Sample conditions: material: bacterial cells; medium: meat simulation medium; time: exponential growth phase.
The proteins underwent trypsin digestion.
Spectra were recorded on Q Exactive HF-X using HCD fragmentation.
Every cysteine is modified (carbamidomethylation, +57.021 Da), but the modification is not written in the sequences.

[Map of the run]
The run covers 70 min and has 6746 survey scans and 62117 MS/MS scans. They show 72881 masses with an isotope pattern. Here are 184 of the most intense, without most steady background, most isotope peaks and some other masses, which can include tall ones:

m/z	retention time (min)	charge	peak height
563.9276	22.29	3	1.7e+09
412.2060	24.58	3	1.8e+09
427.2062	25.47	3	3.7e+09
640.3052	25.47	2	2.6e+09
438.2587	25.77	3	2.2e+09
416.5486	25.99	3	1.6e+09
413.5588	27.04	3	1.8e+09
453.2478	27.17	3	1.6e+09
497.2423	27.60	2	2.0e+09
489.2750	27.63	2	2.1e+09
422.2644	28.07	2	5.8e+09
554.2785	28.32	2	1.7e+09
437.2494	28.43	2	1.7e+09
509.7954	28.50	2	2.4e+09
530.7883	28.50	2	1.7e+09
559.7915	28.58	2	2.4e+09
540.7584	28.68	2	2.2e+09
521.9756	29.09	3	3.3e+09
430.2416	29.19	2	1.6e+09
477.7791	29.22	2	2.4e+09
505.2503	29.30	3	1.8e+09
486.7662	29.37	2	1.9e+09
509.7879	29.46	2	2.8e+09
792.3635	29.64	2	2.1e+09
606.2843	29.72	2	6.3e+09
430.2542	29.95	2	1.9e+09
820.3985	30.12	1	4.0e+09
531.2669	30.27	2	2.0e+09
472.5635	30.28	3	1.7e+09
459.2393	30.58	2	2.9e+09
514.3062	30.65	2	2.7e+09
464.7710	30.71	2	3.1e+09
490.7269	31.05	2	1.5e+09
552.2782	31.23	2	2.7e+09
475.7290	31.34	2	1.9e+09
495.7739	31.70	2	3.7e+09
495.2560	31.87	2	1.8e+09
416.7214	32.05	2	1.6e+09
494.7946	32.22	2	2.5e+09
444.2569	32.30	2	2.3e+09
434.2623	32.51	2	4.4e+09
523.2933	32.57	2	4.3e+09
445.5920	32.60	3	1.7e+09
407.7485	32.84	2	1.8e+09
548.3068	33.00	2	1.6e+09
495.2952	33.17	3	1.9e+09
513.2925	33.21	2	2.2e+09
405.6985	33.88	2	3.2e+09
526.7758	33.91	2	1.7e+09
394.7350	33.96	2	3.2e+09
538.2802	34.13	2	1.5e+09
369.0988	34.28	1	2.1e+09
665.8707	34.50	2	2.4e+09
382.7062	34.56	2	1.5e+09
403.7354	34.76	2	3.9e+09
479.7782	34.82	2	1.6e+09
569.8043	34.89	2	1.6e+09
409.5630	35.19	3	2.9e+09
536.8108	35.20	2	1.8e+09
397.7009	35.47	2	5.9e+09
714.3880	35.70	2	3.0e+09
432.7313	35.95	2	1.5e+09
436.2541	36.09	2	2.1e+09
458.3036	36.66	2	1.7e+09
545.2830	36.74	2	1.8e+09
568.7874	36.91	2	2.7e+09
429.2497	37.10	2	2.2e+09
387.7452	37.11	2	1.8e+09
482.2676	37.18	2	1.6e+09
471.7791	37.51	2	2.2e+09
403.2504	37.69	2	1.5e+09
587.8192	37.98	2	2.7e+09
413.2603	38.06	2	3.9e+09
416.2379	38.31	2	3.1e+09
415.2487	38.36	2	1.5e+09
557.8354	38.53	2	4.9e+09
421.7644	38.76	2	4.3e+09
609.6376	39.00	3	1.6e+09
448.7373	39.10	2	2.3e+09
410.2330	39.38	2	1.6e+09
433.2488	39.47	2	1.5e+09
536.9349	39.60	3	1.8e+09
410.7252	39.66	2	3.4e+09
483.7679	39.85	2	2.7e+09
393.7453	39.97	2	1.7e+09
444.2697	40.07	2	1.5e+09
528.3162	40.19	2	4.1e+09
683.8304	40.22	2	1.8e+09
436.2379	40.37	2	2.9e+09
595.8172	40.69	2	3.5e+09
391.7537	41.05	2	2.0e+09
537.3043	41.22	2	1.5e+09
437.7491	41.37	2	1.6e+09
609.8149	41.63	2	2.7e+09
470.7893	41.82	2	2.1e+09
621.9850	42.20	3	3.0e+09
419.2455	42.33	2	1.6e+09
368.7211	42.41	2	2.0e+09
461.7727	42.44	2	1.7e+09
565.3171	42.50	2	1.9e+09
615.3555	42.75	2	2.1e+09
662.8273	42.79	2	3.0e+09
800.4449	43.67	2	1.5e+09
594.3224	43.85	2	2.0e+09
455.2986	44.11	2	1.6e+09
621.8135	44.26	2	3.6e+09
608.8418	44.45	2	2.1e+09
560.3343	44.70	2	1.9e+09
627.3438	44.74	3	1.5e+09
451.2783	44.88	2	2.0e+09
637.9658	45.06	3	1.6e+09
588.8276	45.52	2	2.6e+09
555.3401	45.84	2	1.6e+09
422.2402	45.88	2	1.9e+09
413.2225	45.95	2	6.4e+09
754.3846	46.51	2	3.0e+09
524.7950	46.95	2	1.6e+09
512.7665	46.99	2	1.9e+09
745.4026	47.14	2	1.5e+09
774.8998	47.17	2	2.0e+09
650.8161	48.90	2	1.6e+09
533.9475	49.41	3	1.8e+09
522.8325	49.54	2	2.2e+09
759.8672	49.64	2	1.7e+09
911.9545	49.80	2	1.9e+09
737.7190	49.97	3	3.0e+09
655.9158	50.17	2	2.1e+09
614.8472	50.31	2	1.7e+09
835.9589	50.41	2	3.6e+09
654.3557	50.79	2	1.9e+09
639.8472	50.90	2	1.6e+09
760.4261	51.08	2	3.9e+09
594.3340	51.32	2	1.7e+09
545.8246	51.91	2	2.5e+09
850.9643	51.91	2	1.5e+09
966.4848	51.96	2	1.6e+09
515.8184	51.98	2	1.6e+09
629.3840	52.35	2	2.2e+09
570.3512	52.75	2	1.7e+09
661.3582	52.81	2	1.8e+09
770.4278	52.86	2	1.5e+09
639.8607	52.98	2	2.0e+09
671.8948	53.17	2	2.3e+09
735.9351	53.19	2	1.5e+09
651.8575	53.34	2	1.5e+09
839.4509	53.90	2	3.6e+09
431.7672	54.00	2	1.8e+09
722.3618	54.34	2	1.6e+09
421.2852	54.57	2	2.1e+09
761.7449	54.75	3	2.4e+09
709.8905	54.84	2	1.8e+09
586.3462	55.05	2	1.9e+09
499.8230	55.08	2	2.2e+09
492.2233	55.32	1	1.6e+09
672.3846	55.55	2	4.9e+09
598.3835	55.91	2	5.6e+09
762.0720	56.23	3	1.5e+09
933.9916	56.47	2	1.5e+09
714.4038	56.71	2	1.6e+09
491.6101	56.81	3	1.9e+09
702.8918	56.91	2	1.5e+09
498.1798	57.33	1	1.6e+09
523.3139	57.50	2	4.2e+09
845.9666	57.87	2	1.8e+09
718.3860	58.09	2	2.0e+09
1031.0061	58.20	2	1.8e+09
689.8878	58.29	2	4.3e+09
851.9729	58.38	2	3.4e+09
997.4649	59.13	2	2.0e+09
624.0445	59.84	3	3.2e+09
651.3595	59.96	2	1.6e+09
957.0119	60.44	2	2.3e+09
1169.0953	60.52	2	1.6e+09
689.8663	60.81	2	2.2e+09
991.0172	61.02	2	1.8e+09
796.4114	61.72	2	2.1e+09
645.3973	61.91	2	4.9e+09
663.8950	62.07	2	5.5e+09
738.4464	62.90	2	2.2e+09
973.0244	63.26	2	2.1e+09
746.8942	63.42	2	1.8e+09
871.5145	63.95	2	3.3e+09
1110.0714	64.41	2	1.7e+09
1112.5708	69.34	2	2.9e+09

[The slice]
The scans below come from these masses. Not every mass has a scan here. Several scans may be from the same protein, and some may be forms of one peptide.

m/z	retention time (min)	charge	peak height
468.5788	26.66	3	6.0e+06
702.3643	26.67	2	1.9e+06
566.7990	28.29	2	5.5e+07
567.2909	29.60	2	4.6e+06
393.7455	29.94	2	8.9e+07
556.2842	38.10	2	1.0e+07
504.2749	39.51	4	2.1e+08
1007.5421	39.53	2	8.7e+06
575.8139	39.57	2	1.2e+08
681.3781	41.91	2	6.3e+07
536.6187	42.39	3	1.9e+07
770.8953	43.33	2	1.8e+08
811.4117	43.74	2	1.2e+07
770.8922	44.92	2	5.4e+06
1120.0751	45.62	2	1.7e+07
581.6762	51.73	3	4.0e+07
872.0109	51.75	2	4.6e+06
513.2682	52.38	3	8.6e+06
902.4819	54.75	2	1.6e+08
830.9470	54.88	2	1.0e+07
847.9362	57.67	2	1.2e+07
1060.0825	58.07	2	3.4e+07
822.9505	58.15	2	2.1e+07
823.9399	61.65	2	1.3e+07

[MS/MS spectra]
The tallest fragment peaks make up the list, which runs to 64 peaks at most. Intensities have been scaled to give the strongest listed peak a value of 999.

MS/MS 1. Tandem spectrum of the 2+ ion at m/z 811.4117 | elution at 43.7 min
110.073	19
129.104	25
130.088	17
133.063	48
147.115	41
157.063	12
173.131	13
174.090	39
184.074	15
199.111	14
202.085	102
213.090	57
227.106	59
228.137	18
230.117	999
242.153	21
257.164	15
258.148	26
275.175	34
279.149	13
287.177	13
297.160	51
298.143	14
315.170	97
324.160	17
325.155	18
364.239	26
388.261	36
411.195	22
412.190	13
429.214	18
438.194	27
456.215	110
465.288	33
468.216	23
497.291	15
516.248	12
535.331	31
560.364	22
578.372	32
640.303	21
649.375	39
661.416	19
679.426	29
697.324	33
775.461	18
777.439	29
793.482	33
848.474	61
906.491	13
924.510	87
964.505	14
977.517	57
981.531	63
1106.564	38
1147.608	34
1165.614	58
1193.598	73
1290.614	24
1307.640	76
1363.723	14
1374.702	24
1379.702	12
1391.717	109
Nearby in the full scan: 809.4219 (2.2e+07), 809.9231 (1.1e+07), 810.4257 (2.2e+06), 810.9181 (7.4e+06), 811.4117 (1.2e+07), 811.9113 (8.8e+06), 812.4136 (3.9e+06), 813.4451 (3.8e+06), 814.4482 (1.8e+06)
Fragment annotation: 129.104 [y1-H2O+]; 130.088 [y1-NH3+]; 147.115 [y1+]; 174.090 [a2+]; 184.074 [b2-H2O+]; 202.085 [b2+]; 257.164 [y2-H2O+]; 258.148 [y2-NH3+]; 275.175 [y2+]; 287.177 [a3+]; 297.160 [b3-H2O+]; 298.143 [b3-NH3+]; 315.170 [b3+]; 388.261 [y3+]; 412.190 [b4-NH3+]; 429.214 [b4+]; 516.248 [b5+]; 535.331 [y4+]; 649.375 [y5+]; 777.439 [y6+]; 848.474 [y7+]; 977.517 [y8+]; 1106.564 [y9+]; 1193.598 [y10+]; 1290.614 [y11-NH3+]; 1307.640 [y11+]
Potential peptides:
1. NSLNSEEAQNFLQK (90%)
Protein: DUF1002 domain-containing protein (CKN69_02950, A0A2R8A4U6)

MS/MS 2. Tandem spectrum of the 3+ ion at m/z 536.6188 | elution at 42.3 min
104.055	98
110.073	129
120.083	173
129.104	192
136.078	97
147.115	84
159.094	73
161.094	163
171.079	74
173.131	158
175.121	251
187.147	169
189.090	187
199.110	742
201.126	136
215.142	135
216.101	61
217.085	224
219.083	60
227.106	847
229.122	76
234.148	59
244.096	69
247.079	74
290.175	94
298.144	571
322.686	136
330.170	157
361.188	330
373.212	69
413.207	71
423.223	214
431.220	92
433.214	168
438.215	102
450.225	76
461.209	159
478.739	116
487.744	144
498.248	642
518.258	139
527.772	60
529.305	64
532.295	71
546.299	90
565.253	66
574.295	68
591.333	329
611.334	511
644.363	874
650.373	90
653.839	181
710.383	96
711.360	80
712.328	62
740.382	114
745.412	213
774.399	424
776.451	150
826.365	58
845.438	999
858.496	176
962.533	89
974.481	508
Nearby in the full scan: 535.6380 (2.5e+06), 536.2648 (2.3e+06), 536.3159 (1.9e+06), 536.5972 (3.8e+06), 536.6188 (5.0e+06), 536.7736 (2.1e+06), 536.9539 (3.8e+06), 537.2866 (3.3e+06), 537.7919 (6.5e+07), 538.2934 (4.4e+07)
Fragment annotation: 120.083 [imm F]; 159.094 [imm W]; 161.094 [a2+]; 171.079 [b2-H2O+]; 175.121 [y1+]; 189.090 [b2+]; 532.295 [y9++]; 591.333 [y5+]; 653.839 [y11++]; 710.383 [y12++]; 776.451 [y7+]; 962.533 [y8+]
Potential peptides:
1. TSINETWGKPAFTR (90%)
Protein: DUF1002 domain-containing protein (CKN69_02950, A0A2R8A4U6)

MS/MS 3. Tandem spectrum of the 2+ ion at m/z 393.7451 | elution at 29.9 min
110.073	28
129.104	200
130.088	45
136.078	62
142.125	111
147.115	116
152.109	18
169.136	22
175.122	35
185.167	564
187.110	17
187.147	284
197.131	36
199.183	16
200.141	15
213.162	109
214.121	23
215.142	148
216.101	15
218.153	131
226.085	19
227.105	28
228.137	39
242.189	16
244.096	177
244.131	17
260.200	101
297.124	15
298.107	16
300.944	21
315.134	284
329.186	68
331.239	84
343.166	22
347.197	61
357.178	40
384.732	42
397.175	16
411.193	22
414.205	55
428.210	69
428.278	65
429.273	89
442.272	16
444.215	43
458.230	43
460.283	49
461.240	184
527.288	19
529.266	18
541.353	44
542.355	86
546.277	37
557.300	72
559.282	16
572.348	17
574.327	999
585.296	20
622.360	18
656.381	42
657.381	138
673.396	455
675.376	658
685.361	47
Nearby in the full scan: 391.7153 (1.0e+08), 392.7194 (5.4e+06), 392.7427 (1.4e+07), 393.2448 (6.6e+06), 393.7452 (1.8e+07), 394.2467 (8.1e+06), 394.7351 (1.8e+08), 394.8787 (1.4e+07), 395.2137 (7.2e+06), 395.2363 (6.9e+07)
Fragment annotation: 129.104 [y1-H2O+]; 130.088 [y1-NH3+]; 147.115 [y1+]; 185.167 [a2+]; 213.162 [b2+]; 214.121 [int. VN]; 216.101 [int. NE-CO]; 226.085 [int. NE-H2O]; 242.189 [y2-H2O+]; 244.096 [int. NE]; 260.200 [y2+]; 297.124 [int. NEA-H2O]; 315.134 [int. NEA]; 331.239 [y3+]; 343.166 [int. VNE]; 414.205 [int. VNEA]; 442.272 [y4-H2O+]; 460.283 [y4+]; 527.288 [b5+]; 557.300 [y5-NH3+]; 574.327 [y5+]; 622.360 [b6-H2O+]; 673.396 [y6+]
Potential peptides:
1. IVNEALK (99%)
Protein: DUF1002 domain-containing protein (CKN69_02950, A0A2R8A4U6)

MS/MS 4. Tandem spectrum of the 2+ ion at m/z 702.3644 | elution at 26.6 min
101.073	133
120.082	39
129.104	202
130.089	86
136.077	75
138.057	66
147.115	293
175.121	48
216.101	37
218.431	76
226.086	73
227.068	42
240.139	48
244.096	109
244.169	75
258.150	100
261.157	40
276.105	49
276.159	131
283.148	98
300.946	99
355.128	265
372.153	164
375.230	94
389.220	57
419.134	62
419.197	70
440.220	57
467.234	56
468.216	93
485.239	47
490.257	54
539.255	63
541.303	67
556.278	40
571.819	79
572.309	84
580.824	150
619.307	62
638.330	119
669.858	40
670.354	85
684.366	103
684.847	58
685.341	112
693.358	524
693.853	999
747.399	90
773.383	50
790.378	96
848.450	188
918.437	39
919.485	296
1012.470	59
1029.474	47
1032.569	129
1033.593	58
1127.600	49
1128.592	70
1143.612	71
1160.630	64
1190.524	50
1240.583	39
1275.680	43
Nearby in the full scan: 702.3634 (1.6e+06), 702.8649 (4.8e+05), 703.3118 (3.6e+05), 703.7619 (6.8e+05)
Fragment annotation: 101.073 [a1+]; 129.104 [y1-H2O+]; 130.089 [y1-NH3+]; 147.115 [y1+]; 216.101 [a2+]; 226.086 [b2-H2O+]; 227.068 [b2-NH3+]; 244.096 [b2+]; 258.150 [y2-H2O+]; 276.159 [y2+]; 355.128 [b3-NH3+]; 372.153 [b3+]; 375.230 [y3+]; 467.234 [b4-H2O+]; 468.216 [b4-NH3+]; 485.239 [b4+]; 490.257 [y4+]; 539.255 [b5-NH3+]; 556.278 [b5+]; 571.819 [y10-H2O++]; 572.309 [y10-NH3++]; 580.824 [y10++]; 619.307 [y5+]; 638.330 [y11++]; 693.358 [precursor-H2O++]; 693.853 [precursor-NH3++]; 747.399 [y6+]; 848.450 [y7+]; 919.485 [y8+]; 1012.470 [b9-NH3+]; 1032.569 [y9+]; 1143.612 [y10-NH3+]; 1160.630 [y10+]; 1240.583 [b11-NH3+]
Potential peptides:
1. QDQLATKEDVEK (99%)
Protein: DUF1002 domain-containing protein (CKN69_02950, A0A2R8A4U6)

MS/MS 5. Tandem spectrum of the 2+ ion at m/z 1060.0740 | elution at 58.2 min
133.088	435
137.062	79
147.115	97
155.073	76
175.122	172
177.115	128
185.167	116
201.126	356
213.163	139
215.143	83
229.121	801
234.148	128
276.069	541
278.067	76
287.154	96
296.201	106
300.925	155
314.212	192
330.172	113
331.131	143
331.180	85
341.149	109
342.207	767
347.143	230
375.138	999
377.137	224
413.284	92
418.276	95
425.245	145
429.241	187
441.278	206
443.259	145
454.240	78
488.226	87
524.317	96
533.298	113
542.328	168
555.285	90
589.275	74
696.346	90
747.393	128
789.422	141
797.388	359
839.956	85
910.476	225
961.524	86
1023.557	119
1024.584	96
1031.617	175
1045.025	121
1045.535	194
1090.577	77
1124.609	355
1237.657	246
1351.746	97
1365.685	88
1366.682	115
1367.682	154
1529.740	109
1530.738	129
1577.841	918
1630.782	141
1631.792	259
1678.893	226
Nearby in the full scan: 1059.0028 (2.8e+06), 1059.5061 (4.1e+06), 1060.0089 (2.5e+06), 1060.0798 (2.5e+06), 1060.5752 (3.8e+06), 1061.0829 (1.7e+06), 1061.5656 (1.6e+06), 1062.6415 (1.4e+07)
Fragment annotation: 175.122 [y1+]; 185.167 [int. IV-CO]; 201.126 [a2+]; 213.163 [int. IV]; 215.143 [int. IT]; 229.121 [b2+]; 314.212 [a3+]; 341.149 [int. PEN]; 342.207 [b3+]; 413.284 [a4+]; 441.278 [b4+]; 443.259 [int. EIVT]; 454.240 [int. PENI]; 524.317 [b5-H2O+]; 542.328 [b5+]; 555.285 [int. PENIT]; 696.346 [y5+]; 789.422 [y13++]; 797.388 [y6+]; 839.956 [y14++]; 910.476 [y7+]; 1023.557 [y8+]; 1124.609 [y9+]; 1351.746 [y11+]; 1577.841 [y13+]; 1678.893 [y14+]
Potential peptides:
1. VEIVTPENITLITTEQYR (90%)
Protein: DUF1002 domain-containing protein (CKN69_02950, A0A2R8A4U6)
Likely co-fragmented peptide: CDVITYEFENVDVDALSK (2+, m/z 1059.00): 147.115 [y1+]; 234.148 [y2+]; 276.069 [b2+]; 375.138 [b3+]; 488.226 [b4+]; 533.298 [y5+]; 589.275 [b5+]; 747.393 [y7+]

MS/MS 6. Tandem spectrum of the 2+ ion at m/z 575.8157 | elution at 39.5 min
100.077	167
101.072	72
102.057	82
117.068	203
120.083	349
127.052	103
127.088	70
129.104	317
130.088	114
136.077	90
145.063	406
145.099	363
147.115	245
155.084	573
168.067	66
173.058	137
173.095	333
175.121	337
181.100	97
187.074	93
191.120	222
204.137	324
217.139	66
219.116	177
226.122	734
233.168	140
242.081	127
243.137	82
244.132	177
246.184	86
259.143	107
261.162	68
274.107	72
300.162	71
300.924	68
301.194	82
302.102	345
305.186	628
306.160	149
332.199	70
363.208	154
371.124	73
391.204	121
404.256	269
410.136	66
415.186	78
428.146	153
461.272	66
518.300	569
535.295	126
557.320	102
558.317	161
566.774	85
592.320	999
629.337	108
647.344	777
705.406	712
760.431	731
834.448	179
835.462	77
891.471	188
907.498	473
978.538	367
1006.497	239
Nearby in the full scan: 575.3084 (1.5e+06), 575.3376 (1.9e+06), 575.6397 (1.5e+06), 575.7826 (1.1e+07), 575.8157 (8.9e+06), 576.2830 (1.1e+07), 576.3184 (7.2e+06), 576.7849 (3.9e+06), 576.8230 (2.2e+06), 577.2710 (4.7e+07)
Fragment annotation: 101.072 [imm Q]; 102.057 [imm E]; 117.068 [int. GS-CO]; 120.083 [imm F]; 127.052 [int. GS-H2O]; 129.104 [y1-H2O+]; 130.088 [y1-NH3+]; 145.063 [int. GS]; 145.099 [a2+]; 147.115 [y1+]; 155.084 [b2-H2O+]; 173.095 [b2+]; 187.074 [int. EG]; 191.120 [int. AF-CO]; 219.116 [int. AF]; 226.122 [b3-H2O+]; 233.168 [int. FL-CO]; 243.137 [int. LE]; 244.132 [b3+]; 246.184 [y2+]; 261.162 [int. FL]; 274.107 [int. EGS]; 332.199 [int. AFL]; 363.208 [a4+]; 391.204 [b4+]; 518.300 [y5+]; 629.337 [y6-H2O+]; 647.344 [y6+]; 760.431 [y7+]; 907.498 [y8+]; 978.538 [y9+]
Potential peptides:
1. ATAFLEGSQVK (99%)
Protein: Deoxyribose-phosphate aldolase (deoC, A0A5F0MBS3)

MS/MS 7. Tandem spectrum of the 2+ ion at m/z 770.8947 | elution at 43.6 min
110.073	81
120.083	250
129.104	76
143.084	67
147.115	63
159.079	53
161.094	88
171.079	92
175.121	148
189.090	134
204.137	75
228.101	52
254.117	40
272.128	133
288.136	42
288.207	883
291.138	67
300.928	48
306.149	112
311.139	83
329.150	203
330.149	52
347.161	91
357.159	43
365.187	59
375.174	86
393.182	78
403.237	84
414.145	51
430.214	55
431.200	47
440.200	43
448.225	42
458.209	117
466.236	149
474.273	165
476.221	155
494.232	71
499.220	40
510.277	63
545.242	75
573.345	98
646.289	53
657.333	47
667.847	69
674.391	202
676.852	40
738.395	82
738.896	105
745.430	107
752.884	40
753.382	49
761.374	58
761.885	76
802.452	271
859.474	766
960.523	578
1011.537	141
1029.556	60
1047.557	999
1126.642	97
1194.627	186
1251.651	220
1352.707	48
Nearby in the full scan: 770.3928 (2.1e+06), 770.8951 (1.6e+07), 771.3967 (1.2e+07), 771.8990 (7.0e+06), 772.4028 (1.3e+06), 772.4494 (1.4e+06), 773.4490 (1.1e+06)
Fragment annotation: 120.083 [imm F]; 159.079 [int. TG]; 161.094 [a2+]; 171.079 [b2-H2O+]; 175.121 [y1+]; 189.090 [b2+]; 272.128 [b3-H2O+]; 288.136 [int. TGF-H2O]; 288.207 [y2+]; 306.149 [int. TGF]; 329.150 [b4-H2O+]; 347.161 [b4+]; 393.182 [int. STGF]; 403.237 [y3+]; 466.236 [a5+]; 474.273 [y4+]; 476.221 [b5-H2O+]; 494.232 [b5+]; 573.345 [y5+]; 667.847 [y14-H2O++]; 674.391 [y6+]; 676.852 [y14++]; 745.430 [y7+]; 761.885 [precursor-H2O++]; 802.452 [y8+]; 859.474 [y9+]; 960.523 [y10+]; 1029.556 [y11-H2O+]; 1047.557 [y11+]; 1194.627 [y12+]; 1251.651 [y13+]; 1352.707 [y14+]
Potential peptides:
1. TSTGFSTGGATVADIR (99%)
Protein: Deoxyribose-phosphate aldolase (deoC, A0A5F0MBS3)

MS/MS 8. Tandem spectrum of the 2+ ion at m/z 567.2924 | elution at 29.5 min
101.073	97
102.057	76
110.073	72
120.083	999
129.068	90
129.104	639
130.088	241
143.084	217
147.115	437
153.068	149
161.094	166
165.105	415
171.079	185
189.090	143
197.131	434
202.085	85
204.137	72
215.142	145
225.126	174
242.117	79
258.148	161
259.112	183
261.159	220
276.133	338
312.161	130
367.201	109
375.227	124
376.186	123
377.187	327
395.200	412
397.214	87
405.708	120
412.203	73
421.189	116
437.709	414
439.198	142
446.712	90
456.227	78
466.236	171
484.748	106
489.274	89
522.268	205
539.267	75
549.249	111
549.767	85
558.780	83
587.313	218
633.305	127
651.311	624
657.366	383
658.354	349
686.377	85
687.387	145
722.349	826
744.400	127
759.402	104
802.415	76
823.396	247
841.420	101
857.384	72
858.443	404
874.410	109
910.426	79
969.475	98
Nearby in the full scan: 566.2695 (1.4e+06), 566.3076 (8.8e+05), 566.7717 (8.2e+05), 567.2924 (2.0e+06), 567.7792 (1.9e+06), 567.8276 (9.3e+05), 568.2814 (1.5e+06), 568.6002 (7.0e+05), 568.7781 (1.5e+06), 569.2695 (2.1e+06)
Fragment annotation: 101.073 [imm Q]; 120.083 [imm F]; 129.104 [y1-H2O+]; 130.088 [y1-NH3+]; 147.115 [y1+]; 259.112 [b2-NH3+]; 261.159 [y2+]; 376.186 [y3+]; 397.214 [int. PAIN[Deamidated]]; 484.748 [y9-H2O++]; 489.274 [y4+]; 558.780 [precursor-NH3++]; 657.366 [y6+]; 744.400 [y7+]; 841.420 [y8-NH3+]; 858.443 [y8+]; 969.475 [y9-NH3+]
Potential peptides:
1. FQNSPAIN[Deamidated]NK (90%)
2. FQNSPAINN[Deamidated]K (10%)
These differ only in where the modification sits.
Protein: DUF1002 domain-containing protein (CKN69_02950, A0A2R8A4U6)

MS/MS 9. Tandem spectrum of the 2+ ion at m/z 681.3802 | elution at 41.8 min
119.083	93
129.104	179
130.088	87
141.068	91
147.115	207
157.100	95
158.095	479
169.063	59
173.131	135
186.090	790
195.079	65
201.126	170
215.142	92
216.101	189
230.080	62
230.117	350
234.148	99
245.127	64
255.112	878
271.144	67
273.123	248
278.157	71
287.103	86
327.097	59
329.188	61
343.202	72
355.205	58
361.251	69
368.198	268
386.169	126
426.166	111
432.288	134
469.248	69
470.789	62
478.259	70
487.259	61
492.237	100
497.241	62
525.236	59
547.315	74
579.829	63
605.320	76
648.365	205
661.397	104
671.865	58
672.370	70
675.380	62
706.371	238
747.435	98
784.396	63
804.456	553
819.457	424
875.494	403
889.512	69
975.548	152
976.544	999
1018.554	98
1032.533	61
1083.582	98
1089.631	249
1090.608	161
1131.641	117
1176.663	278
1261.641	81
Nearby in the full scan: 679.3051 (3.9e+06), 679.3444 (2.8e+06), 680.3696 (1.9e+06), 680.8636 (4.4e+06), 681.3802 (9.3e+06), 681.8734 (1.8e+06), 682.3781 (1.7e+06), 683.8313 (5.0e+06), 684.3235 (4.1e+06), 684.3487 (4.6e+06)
Fragment annotation: 129.104 [y1-H2O+]; 130.088 [y1-NH3+]; 147.115 [y1+]; 157.100 [int. GV]; 158.095 [a2+]; 169.063 [b2-NH3+]; 173.131 [int. SI-CO]; 186.090 [b2+]; 201.126 [int. SI]; 215.142 [int. IT]; 230.117 [int. TAG]; 245.127 [a3+]; 255.112 [b3-H2O+]; 273.123 [b3+]; 329.188 [int. TAGV]; 343.202 [int. ITAG]; 361.251 [y3+]; 368.198 [b4-H2O+]; 432.288 [y4+]; 469.248 [b5-H2O+]; 487.259 [b5+]; 547.315 [y5+]; 579.829 [y12-H2O++]; 648.365 [y6+]; 672.370 [precursor-H2O++]; 747.435 [y7+]; 804.456 [y8+]; 875.494 [y9+]; 976.544 [y10+]; 1089.631 [y11+]; 1176.663 [y12+]
Potential peptides:
1. NASITAGVTDATIK (99%)
Protein: DUF1002 domain-containing protein (CKN69_02950, A0A2R8A4U6)

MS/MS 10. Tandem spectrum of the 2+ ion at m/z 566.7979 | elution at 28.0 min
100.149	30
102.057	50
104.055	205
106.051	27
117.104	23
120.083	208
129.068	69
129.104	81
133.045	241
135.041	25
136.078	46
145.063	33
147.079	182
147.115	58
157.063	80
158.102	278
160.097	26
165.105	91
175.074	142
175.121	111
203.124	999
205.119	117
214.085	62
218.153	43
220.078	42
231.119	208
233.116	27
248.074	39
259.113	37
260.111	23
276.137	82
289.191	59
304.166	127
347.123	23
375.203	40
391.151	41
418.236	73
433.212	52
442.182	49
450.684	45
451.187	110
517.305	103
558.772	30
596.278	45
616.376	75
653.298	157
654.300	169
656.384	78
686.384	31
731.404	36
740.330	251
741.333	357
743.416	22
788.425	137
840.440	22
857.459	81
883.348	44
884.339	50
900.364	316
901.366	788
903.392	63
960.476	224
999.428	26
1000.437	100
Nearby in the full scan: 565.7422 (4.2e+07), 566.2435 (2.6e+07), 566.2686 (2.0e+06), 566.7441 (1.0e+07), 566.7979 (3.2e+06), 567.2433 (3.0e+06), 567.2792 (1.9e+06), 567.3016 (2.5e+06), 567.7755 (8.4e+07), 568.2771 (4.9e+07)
Relative to scan 8, the neutral mass is about 0.99 Da lighter. Shared peaks include that scan's y1+. Shifted by that mass: scan 8's y3+ to 375.203, y6+ to 656.384, y7+ to 743.416, y8+ to 857.459.
Fragment annotation: 120.083 [imm F]; 129.104 [y1-H2O+]; 147.115 [y1+]; 259.113 [b2-NH3+]; 276.137 [b2+]; 375.203 [y3+]; 656.384 [y6+]; 743.416 [y7+]; 840.440 [y8-NH3+]; 857.459 [y8+]
Potential peptides:
1. FQNSPAINNK (90%)
Protein: DUF1002 domain-containing protein (CKN69_02950, A0A2R8A4U6)
Likely co-fragmented peptide: MVCSGYEER (2+, m/z 565.74): 175.121 [y1+]; 231.119 [b2+]; 304.166 [y2+]; 391.151 [b3+]; 433.212 [y3+]; 596.278 [y4+]; 653.298 [y5+]; 740.330 [y6+]; 900.364 [y7+]; 999.428 [y8+]

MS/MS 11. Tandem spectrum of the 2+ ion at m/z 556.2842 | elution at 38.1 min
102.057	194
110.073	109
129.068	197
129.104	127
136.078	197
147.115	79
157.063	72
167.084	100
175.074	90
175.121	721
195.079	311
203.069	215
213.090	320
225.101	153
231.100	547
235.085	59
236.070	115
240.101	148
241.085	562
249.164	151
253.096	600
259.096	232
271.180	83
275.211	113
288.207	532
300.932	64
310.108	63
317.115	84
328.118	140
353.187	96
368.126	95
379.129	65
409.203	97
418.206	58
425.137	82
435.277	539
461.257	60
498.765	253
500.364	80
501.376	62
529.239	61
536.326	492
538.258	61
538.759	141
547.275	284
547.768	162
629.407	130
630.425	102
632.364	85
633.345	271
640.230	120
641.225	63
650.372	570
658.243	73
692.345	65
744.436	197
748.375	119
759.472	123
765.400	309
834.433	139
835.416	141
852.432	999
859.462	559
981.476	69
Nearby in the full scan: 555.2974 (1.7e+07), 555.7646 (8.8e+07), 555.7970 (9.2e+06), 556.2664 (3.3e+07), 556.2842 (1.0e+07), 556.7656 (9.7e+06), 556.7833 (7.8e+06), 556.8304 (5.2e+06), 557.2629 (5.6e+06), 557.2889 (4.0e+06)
Fragment annotation: 102.057 [imm E]; 110.073 [imm H]; 175.121 [y1+]; 225.101 [a2+]; 235.085 [b2-H2O+]; 253.096 [b2+]; 271.180 [y2-NH3+]; 288.207 [y2+]; 368.126 [b3+]; 498.765 [y8++]; 500.364 [y4+]; 547.275 [precursor-H2O++]; 547.768 [precursor-NH3++]; 629.407 [y5+]; 744.436 [y6+]; 859.462 [y7+]
Potential peptides:
1. DHDDELVLR (90%)
Protein: Deoxyribose-phosphate aldolase (deoC, A0A5F0MBS3)

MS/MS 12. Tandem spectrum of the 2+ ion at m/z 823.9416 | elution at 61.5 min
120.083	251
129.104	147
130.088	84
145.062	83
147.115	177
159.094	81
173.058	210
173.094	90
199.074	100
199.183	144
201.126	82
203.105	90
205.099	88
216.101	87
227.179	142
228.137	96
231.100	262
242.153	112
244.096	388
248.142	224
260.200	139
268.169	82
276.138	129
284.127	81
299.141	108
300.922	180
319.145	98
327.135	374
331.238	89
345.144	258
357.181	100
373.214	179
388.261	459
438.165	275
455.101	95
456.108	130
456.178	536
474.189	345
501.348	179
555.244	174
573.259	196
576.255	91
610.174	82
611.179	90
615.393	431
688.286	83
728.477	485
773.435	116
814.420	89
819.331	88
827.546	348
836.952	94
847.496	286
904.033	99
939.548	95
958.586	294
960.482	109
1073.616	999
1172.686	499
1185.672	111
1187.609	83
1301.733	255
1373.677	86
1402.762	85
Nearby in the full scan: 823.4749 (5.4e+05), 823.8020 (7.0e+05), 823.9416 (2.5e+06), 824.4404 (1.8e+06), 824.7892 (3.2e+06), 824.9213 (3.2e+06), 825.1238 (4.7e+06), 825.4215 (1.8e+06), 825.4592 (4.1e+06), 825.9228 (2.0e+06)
Fragment annotation: 129.104 [y1-H2O+]; 130.088 [y1-NH3+]; 145.062 [a2+]; 147.115 [y1+]; 173.058 [b2+]; 173.094 [int. AT]; 203.105 [int. TE-CO]; 216.101 [a3+]; 228.137 [int. IN]; 231.100 [int. TE]; 242.153 [int. IGA]; 244.096 [b3+]; 260.200 [y2+]; 327.135 [b4-H2O+]; 331.238 [y3+]; 345.144 [b4+]; 388.261 [y4+]; 456.178 [b5-H2O+]; 474.189 [b5+]; 501.348 [y5+]; 555.244 [b6-H2O+]; 573.259 [b6+]; 615.393 [y6+]; 688.286 [b7+]; 728.477 [y7+]; 819.331 [b8+]; 827.546 [y8+]; 958.586 [y9+]; 1073.616 [y10+]; 1172.686 [y11+]; 1301.733 [y12+]
Potential peptides:
1. N[Deamidated]GATEVDMVINIGALK selected as M+1 (90%)
Protein: Deoxyribose-phosphate aldolase (deoC, A0A5F0MBS3)

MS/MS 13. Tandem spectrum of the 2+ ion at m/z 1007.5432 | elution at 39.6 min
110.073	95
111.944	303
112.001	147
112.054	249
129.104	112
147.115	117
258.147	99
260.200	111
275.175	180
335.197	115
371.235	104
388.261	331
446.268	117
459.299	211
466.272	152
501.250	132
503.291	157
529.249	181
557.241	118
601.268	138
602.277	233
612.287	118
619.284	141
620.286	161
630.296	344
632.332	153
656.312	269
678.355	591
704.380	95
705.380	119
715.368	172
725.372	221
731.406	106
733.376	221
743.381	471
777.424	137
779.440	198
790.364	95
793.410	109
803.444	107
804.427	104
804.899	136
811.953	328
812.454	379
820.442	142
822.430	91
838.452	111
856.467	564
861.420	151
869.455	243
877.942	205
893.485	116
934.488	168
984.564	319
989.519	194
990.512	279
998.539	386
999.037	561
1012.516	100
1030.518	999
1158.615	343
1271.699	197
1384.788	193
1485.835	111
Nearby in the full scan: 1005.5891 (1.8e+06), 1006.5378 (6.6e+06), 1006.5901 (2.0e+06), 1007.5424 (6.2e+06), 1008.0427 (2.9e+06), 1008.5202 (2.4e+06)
Fragment annotation: 110.073 [imm H]; 129.104 [y1-H2O+]; 147.115 [y1+]; 260.200 [y2+]; 371.235 [y3-NH3+]; 388.261 [y3+]; 501.250 [a4+]; 503.291 [y4+]; 529.249 [b4+]; 612.287 [b5-H2O+]; 630.296 [b5+]; 632.332 [y5+]; 715.368 [y6-H2O+]; 725.372 [b6-H2O+]; 733.376 [y6+]; 743.381 [b6+]; 803.444 [y14-NH3++]; 804.427 [y7+]; 811.953 [y14++]; 812.454 [y14++ isotope]; 838.452 [b7-H2O+]; 856.467 [b7+]; 877.942 [b15++]; 934.488 [b16++]; 984.564 [b8+]; 998.539 [precursor-H2O++]; 999.037 [precursor-NH3++]; 1012.516 [y9-H2O+]; 1030.518 [y9+]; 1158.615 [y10+]; 1271.699 [y11+]; 1384.788 [y12+]; 1485.835 [y13+]
Potential peptides:
1. YIDHTLLKPEATEDQIK (99%)
Protein: Deoxyribose-phosphate aldolase (deoC, A0A5F0MBS3)

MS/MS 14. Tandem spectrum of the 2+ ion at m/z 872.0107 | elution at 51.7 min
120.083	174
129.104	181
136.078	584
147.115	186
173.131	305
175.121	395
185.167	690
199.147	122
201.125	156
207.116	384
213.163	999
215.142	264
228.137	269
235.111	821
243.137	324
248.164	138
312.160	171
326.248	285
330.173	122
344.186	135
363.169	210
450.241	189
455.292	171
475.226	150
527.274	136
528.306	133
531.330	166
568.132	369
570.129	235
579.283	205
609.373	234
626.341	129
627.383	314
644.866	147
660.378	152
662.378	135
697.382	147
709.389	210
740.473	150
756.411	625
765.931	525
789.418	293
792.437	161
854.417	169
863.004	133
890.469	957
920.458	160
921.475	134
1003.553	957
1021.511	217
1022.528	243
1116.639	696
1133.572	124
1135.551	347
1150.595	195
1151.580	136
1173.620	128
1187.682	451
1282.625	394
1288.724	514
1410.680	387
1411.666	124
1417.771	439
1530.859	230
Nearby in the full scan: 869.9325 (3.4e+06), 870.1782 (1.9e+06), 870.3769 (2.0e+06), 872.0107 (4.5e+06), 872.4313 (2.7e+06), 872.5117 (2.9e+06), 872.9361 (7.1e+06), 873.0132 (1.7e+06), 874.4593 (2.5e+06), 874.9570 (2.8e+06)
Fragment annotation: 175.121 [y1+]; 185.167 [a2+]; 213.163 [b2+]; 215.142 [int. LT]; 243.137 [int. IE]; 326.248 [b3+]; 344.186 [int. IET]; 455.292 [b4+]; 531.330 [y4+]; 609.373 [b6-H2O+]; 627.383 [b6+]; 644.866 [y11++]; 660.378 [y5+]; 709.389 [y12++]; 765.931 [y13++]; 789.418 [y6+]; 863.004 [precursor-H2O++]; 890.469 [y7+]; 1003.553 [y8+]; 1116.639 [y9+]; 1187.682 [y10+]; 1288.724 [y11+]; 1417.771 [y12+]; 1530.859 [y13+]
Potential peptides:
1. VIIETALLTEEEKVR (99%)
Protein: Deoxyribose-phosphate aldolase (deoC, A0A5F0MBS3)

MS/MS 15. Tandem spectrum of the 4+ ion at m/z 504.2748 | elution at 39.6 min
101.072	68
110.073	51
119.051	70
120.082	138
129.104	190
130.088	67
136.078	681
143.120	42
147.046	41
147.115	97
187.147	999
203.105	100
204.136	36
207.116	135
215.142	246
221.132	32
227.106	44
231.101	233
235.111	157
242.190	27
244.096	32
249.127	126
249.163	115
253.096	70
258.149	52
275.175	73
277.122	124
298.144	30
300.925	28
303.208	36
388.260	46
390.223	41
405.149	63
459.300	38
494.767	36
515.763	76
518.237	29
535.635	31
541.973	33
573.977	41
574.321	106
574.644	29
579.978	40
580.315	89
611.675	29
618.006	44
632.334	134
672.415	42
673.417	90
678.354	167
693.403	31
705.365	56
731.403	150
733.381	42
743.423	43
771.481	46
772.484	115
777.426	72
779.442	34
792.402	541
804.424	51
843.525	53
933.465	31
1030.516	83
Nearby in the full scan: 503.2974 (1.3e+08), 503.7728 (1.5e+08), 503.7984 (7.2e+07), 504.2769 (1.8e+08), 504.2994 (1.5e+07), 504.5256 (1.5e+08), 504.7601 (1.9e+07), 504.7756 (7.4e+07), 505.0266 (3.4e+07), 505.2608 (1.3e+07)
Same neutral mass as scan 13, at another charge and at about the same time. Recurring here: that scan's y1+, y3+, y5+, y6+, y7+ and y9+.
Fragment annotation: 101.072 [imm Q]; 110.073 [imm H]; 129.104 [y1-H2O+]; 130.088 [y1-NH3+]; 136.078 [imm Y]; 147.115 [y1+]; 242.190 [y2-H2O+]; 249.163 [a2+]; 298.144 [int. PEA]; 388.260 [y3+]; 515.763 [y9++]; 579.978 [y15+++]; 632.334 [y5+]; 733.381 [y6+]; 743.423 [y13++]; 804.424 [y7+]; 933.465 [y8+]; 1030.516 [y9+]
Potential peptides:
1. YIDHTLLKPEATEDQIK (98%)
Protein: Deoxyribose-phosphate aldolase (deoC, A0A5F0MBS3)

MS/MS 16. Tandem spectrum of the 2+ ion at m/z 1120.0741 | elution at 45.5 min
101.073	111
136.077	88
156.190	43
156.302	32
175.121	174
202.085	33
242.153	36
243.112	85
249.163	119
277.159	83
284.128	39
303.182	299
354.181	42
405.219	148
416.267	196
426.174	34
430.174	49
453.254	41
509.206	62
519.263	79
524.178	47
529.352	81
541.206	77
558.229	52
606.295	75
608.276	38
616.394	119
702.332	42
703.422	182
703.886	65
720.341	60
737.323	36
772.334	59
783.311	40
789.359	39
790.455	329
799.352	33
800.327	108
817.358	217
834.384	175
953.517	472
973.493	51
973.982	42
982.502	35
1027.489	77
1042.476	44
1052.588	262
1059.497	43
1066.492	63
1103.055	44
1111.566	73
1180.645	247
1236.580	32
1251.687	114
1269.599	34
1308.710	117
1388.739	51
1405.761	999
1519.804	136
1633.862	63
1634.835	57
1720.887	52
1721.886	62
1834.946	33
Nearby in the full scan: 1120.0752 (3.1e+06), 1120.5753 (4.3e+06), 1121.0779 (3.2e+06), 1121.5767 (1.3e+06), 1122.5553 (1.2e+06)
Fragment annotation: 101.073 [imm Q]; 136.077 [imm Y]; 175.121 [y1+]; 202.085 [int. NS]; 242.153 [int. LQ]; 243.112 [int. QN]; 249.163 [a2+]; 277.159 [b2+]; 303.182 [y2+]; 354.181 [int. PGAQ]; 405.219 [b3+]; 416.267 [y3+]; 430.174 [int. NSNN]; 453.254 [int. PGAQV]; 519.263 [b4+]; 529.352 [y4+]; 606.295 [b5+]; 702.332 [b6-H2O+]; 703.422 [y6+]; 720.341 [b6+]; 790.455 [y7+]; 817.358 [b7-NH3+]; 834.384 [b7+]; 953.517 [y8+]; 973.493 [y18-NH3++]; 1042.476 [b10-NH3+]; 1052.588 [y9+]; 1059.497 [b10+]; 1111.566 [precursor-NH3++]; 1180.645 [y10+]; 1251.687 [y11+]; 1269.599 [b12-NH3+]; 1308.710 [y12+]; 1388.739 [y13-NH3+]; 1405.761 [y13+]; 1519.804 [y14+]; 1633.862 [y15+]; 1720.887 [y16+]; 1721.886 [y16+ isotope]
Potential peptides:
1. YLQNSNNPGAQVYSSSLIQR (99%)
Protein: DUF1002 domain-containing protein (CKN69_02950, A0A2R8A4U6)

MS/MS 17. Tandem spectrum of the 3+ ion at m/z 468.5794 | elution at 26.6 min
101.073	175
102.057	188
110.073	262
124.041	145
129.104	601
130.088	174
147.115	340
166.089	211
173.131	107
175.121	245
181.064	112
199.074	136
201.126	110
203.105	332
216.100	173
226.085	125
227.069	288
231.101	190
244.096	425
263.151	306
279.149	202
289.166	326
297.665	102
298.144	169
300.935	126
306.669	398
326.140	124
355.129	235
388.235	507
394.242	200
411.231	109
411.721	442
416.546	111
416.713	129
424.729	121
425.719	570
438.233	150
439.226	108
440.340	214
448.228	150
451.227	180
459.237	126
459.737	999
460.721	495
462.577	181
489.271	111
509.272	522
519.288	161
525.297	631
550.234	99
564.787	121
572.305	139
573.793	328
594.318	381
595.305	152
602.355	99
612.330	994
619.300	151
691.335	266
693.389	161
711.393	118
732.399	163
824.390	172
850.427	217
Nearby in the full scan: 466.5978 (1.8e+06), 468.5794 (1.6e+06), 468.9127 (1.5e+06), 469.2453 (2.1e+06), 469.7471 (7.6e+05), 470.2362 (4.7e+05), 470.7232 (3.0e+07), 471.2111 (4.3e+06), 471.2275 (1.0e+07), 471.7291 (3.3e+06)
Same neutral mass as scan 4, in a different charge state and at about the same time. Recurring here: that scan's b2+, y1+ and y5+.
Fragment annotation: 101.073 [a1+]; 102.057 [imm E]; 129.104 [y1-H2O+]; 130.088 [y1-NH3+]; 147.115 [y1+]; 216.100 [a2+]; 226.085 [b2-H2O+]; 227.069 [b2-NH3+]; 244.096 [b2+]; 355.129 [b3-NH3+]; 424.729 [y7++]; 462.577 [precursor-H2O+++]; 564.787 [b10++]; 572.305 [y10-NH3++]; 619.300 [y5+]
Potential peptides:
1. QDQLATKEDVEK (90%)
Protein: DUF1002 domain-containing protein (CKN69_02950, A0A2R8A4U6)

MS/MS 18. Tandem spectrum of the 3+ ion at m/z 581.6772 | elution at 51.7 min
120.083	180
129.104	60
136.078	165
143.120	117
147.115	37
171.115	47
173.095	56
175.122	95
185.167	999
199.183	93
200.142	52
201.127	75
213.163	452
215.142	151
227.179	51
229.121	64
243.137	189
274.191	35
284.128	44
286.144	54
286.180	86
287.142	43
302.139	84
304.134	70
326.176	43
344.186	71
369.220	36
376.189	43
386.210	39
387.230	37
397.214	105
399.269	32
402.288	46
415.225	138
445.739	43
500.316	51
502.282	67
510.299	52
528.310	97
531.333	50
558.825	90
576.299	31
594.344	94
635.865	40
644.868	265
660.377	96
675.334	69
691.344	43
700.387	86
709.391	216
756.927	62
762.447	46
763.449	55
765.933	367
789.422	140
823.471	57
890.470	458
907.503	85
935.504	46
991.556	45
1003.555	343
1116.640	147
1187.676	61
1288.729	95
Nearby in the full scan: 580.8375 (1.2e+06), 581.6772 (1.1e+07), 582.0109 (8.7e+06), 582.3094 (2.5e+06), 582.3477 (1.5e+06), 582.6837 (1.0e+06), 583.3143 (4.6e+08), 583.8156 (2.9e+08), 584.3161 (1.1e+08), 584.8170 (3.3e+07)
Same neutral mass as scan 14, in a different charge state and at about the same time. Shared peaks include that scan's y7+, y8+, y9+, y10+, y11+, y11++, y12++ and y13++.
Fragment annotation: 173.095 [int. TA]; 175.122 [y1+]; 185.167 [a2+]; 199.183 [int. II-CO]; 213.163 [b2+]; 215.142 [int. LT]; 227.179 [int. II]; 243.137 [int. IE]; 274.191 [y2+]; 284.128 [int. ETA-H2O]; 286.180 [int. TAL]; 302.139 [int. ETA]; 326.176 [int. IET-H2O]; 344.186 [int. IET]; 386.210 [y6-H2O++]; 399.269 [int. TALL]; 402.288 [y3+]; 415.225 [int. IETA]; 445.739 [y7++]; 502.282 [y8++]; 531.333 [y4+]; 558.825 [y9++]; 594.344 [y10++]; 635.865 [y11-H2O++]; 644.868 [y11++]; 660.377 [y5+]; 700.387 [y12-H2O++]; 709.391 [y12++]; 756.927 [y13-H2O++]; 765.933 [y13++]; 789.422 [y6+]; 890.470 [y7+]; 1003.555 [y8+]; 1116.640 [y9+]; 1187.676 [y10+]; 1288.729 [y11+]
Potential peptides:
1. VIIETALLTEEEKVR (99%)
Protein: Deoxyribose-phosphate aldolase (deoC, A0A5F0MBS3)

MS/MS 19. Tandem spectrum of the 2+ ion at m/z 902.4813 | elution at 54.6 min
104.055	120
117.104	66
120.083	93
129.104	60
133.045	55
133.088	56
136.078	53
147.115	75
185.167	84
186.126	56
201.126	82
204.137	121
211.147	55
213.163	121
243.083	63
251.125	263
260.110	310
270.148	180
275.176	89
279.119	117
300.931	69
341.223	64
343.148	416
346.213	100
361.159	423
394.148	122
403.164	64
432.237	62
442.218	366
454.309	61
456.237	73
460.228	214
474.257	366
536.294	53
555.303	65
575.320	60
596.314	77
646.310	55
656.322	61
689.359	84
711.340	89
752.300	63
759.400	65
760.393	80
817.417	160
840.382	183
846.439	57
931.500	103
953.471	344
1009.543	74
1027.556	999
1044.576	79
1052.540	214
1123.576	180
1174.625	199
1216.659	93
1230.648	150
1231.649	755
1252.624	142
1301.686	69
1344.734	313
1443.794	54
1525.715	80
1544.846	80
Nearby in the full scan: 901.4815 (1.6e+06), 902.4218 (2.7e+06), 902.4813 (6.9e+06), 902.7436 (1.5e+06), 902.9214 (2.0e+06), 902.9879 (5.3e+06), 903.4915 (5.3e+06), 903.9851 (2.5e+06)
Fragment annotation: 120.083 [imm F]; 129.104 [y1-H2O+]; 133.045 [imm C(cam)]; 147.115 [y1+]; 185.167 [int. VI-CO]; 201.126 [int. TV]; 211.147 [int. PL]; 213.163 [int. VI]; 260.110 [b2+]; 343.148 [b3-H2O+]; 361.159 [b3+]; 442.218 [b4-H2O+]; 460.228 [b4+]; 555.303 [b5-H2O+]; 689.359 [y6+]; 759.400 [b7-H2O+]; 760.393 [y7+]; 817.417 [y8+]; 1009.543 [y10-H2O+]; 1027.556 [y10+]; 1044.576 [b10+]; 1174.625 [y11+]; 1231.649 [y12+]; 1344.734 [y13+]; 1443.794 [y14+]; 1544.846 [y15+]
Potential peptides:
1. VCTVIGFPLGANTPETK (99%)
Protein: Deoxyribose-phosphate aldolase (deoC, A0A5F0MBS3)
Likely co-fragmented peptide: MFDSAEAVIEDSYAAGK (2+, m/z 902.43): 204.137 [y2+]; 275.176 [y3+]; 279.119 [b2+]; 346.213 [y4+]; 394.148 [b3+]; 596.314 [y6+]; 711.340 [y7+]; 752.300 [b7+]; 840.382 [y8+]; 953.471 [y9+]; 1052.540 [y10+]; 1123.576 [y11+]; 1252.624 [y12+]; 1525.715 [y15+]

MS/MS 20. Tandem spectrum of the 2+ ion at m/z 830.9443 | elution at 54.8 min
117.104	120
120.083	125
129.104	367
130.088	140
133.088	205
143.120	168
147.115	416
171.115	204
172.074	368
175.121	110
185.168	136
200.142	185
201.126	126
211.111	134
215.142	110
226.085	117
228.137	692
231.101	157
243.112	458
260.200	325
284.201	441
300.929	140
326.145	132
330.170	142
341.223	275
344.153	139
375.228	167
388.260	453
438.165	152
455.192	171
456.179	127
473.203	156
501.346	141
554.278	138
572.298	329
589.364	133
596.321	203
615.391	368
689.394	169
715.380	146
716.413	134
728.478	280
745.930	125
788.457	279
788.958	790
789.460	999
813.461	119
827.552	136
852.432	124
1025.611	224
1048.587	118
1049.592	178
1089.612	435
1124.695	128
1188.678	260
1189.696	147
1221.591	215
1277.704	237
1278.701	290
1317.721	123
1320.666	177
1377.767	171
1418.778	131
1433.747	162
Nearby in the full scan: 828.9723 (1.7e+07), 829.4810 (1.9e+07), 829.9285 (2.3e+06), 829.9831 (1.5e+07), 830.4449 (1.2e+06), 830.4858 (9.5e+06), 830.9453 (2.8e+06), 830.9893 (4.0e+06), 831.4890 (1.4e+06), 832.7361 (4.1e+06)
Fragment annotation: 129.104 [y1-H2O+]; 130.088 [y1-NH3+]; 147.115 [y1+]; 172.074 [b2+]; 226.085 [b3-NH3+]; 243.112 [b3+]; 260.200 [y2+]; 330.170 [int. TEV]; 341.223 [int. INI]; 388.260 [y4+]; 455.192 [b5-H2O+]; 456.179 [b5-NH3+]; 473.203 [b5+]; 501.346 [y5+]; 615.391 [y6+]; 728.478 [y7+]; 827.552 [y8+]; 1025.611 [y10-CH4SO+]; 1089.612 [y10+]; 1188.678 [y11+]; 1317.721 [y12+]; 1418.778 [y13+]
Potential peptides:
1. NGATEVDM[Oxidation]VINIGALK (99%)
Protein: Deoxyribose-phosphate aldolase (deoC, A0A5F0MBS3)

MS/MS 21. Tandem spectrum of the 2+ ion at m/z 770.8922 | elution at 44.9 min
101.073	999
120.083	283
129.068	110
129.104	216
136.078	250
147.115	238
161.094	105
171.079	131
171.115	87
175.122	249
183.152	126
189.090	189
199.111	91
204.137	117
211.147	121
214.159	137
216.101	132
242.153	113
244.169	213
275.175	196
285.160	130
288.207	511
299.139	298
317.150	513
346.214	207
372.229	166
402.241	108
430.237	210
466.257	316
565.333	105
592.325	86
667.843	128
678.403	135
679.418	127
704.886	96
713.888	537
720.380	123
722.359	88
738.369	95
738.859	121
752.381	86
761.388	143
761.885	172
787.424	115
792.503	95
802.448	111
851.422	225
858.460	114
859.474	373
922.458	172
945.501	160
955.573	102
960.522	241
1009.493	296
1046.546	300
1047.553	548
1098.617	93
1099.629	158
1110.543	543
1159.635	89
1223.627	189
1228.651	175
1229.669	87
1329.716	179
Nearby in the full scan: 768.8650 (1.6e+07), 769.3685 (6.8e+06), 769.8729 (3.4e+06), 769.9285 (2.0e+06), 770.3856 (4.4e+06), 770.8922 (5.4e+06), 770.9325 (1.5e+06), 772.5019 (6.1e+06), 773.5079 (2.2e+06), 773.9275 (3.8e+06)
Same precursor as scan 7. The peaks in common include that scan's b2+, y1+, y2+, y8+, y9+, y10+ and y11+.
Fragment annotation: 120.083 [imm F]; 161.094 [a2+]; 171.079 [b2-H2O+]; 175.122 [y1+]; 189.090 [b2+]; 216.101 [int. TGG]; 288.207 [y2+]; 430.237 [y9++]; 667.843 [y14-H2O++]; 720.380 [y15++]; 761.885 [precursor-H2O++]; 802.448 [y8+]; 859.474 [y9+]; 960.522 [y10+]; 1047.553 [y11+]
Potential peptides:
1. TSTGFSTGGATVADIR (90%)
Protein: Deoxyribose-phosphate aldolase (deoC, A0A5F0MBS3)
Likely co-fragmented peptide: TSQITSAMQM[Oxidation]VAGAK (2+, m/z 770.38): 147.115 [y1+]; 275.175 [y3+]; 317.150 [b3+]; 346.214 [y4+]; 851.422 [y8+]; 922.458 [y9+]; 1009.493 [y10+]; 1110.543 [y11+]; 1223.627 [y12+]

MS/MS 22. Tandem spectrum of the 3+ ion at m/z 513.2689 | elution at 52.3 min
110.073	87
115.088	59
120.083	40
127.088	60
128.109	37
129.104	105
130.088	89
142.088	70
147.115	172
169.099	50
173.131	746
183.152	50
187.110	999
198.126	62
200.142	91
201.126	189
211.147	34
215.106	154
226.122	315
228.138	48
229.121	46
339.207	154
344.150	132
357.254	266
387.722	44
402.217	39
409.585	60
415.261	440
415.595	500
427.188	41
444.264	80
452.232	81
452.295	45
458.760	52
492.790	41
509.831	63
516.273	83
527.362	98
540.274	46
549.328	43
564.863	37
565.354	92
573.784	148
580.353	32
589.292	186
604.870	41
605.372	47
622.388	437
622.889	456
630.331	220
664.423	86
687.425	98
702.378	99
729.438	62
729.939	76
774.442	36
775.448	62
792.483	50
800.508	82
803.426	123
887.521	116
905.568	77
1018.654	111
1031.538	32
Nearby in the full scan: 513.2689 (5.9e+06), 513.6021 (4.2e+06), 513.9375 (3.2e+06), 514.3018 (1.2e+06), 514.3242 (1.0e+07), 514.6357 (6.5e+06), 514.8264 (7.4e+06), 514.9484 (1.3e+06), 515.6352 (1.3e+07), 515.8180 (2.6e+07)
Fragment annotation: 129.104 [y1-H2O+]; 130.088 [y1-NH3+]; 147.115 [y1+]; 402.217 [y7++]; 458.760 [y8++]; 589.292 [y5+]; 702.378 [y6+]; 803.426 [y7+]
Potential peptides:
1. ESYIELTIQANEK (50%)
Protein: MurR/RpiR family transcriptional regulator (RAK27_00140, A0AAW9K3Z1), if the peptide is right

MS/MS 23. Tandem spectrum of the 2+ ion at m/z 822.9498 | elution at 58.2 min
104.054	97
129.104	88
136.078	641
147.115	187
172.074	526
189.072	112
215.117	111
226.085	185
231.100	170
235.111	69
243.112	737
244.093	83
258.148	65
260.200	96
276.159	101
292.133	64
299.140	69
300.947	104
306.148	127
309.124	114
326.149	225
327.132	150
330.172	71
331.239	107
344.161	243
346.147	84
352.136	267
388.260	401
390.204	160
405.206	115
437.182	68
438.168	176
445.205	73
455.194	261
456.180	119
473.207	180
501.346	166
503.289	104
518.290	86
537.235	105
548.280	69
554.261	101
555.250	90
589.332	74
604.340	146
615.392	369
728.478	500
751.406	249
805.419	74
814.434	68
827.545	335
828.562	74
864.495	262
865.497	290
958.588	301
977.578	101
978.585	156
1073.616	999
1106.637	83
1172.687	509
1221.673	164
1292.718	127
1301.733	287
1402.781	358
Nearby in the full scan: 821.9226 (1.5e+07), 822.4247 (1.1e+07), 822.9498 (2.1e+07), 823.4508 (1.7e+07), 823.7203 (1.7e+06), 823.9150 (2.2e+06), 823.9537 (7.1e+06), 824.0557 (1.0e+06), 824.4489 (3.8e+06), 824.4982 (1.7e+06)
Compared with scan 20, the neutral mass is about 15.99 Da lighter. The peaks in common include that scan's b5+, y1+, y2+, y4+, y5+, y6+, y7+ and y8+. Moved by the same mass: that scan's y10+ to 1073.616, y11+ to 1172.687, y12+ to 1301.733, y13+ to 1402.781.
Fragment annotation: 104.054 [imm M]; 129.104 [y1-H2O+]; 147.115 [y1+]; 172.074 [b2+]; 215.117 [a3+]; 226.085 [b3-NH3+]; 231.100 [int. TE]; 243.112 [b3+]; 260.200 [y2+]; 326.149 [b4-H2O+]; 327.132 [b4-NH3+]; 330.172 [int. TEV]; 331.239 [y3+]; 344.161 [b4+]; 346.147 [int. VDM]; 388.260 [y4+]; 455.194 [b5-H2O+]; 456.180 [b5-NH3+]; 473.207 [b5+]; 501.346 [y5+]; 554.261 [b6-H2O+]; 555.250 [b6-NH3+]; 615.392 [y6+]; 728.478 [y7+]; 814.434 [precursor-NH3++]; 827.545 [y8+]; 958.588 [y9+]; 1073.616 [y10+]; 1172.687 [y11+]; 1301.733 [y12+]; 1402.781 [y13+]
Potential peptides:
1. NGATEVDMVINIGALK (99%)
Protein: Deoxyribose-phosphate aldolase (deoC, A0A5F0MBS3)
Likely co-fragmented peptide: MGYADQIIFTLNEK (2+, m/z 821.92): 189.072 [b2+]; 276.159 [y2+]; 352.136 [b3+]; 390.204 [y3+]; 503.289 [y4+]; 604.340 [y5+]; 751.406 [y6+]; 864.495 [y7+]; 977.578 [y8+]

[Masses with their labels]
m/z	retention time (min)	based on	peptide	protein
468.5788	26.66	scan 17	QDQLATKEDVEK	DUF1002 domain-containing protein (A0A2R8A4U6)
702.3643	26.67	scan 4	QDQLATKEDVEK	DUF1002 domain-containing protein (A0A2R8A4U6)
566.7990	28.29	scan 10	FQNSPAINNK	DUF1002 domain-containing protein (A0A2R8A4U6)
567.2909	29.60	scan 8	FQNSPAIN[Deamidated]NK (site uncertain)	DUF1002 domain-containing protein (A0A2R8A4U6)
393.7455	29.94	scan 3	IVNEALK	DUF1002 domain-containing protein (A0A2R8A4U6)
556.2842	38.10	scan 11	DHDDELVLR	deoC
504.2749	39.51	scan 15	YIDHTLLKPEATEDQIK	deoC
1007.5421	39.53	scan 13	YIDHTLLKPEATEDQIK	deoC
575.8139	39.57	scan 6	ATAFLEGSQVK	deoC
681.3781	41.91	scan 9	NASITAGVTDATIK	DUF1002 domain-containing protein (A0A2R8A4U6)
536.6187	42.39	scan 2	TSINETWGKPAFTR	DUF1002 domain-containing protein (A0A2R8A4U6)
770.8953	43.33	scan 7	TSTGFSTGGATVADIR	deoC
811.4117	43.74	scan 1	NSLNSEEAQNFLQK	DUF1002 domain-containing protein (A0A2R8A4U6)
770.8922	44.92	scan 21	TSTGFSTGGATVADIR	deoC
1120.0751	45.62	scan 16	YLQNSNNPGAQVYSSSLIQR	DUF1002 domain-containing protein (A0A2R8A4U6)
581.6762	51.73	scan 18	VIIETALLTEEEKVR	deoC
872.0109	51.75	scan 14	VIIETALLTEEEKVR	deoC
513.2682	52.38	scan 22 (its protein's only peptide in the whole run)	ESYIELTIQANEK (uncertain)	MurR/RpiR family transcriptional regulator (A0AAW9K3Z1), if the peptide is right (rests on one peptide)
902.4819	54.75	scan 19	VCTVIGFPLGANTPETK	deoC
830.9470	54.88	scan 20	NGATEVDM[Oxidation]VINIGALK	deoC
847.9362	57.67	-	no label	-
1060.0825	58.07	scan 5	VEIVTPENITLITTEQYR	DUF1002 domain-containing protein (A0A2R8A4U6)
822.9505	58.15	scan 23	NGATEVDMVINIGALK	deoC
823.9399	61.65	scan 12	N[Deamidated]GATEVDMVINIGALK selected as M+1	deoC

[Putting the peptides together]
- Scans 1, 2, 3, 4, 5, 8, 9, 10, 16 and 17: 8 peptides of DUF1002 domain-containing protein (CKN69_02950, A0A2R8A4U6). These scans cover residues 30-43, 80-99, 108-139, 217-235, 258-267 and 293-306 of its 323 residues.
- Scans 6, 7, 11, 12, 13, 14, 15, 18, 19, 20, 21 and 23: 7 peptides of Deoxyribose-phosphate aldolase (deoC, A0A5F0MBS3). These scans cover residues 8-24, 48-75, 85-109, 126-140 and 155-170 of its 223 residues.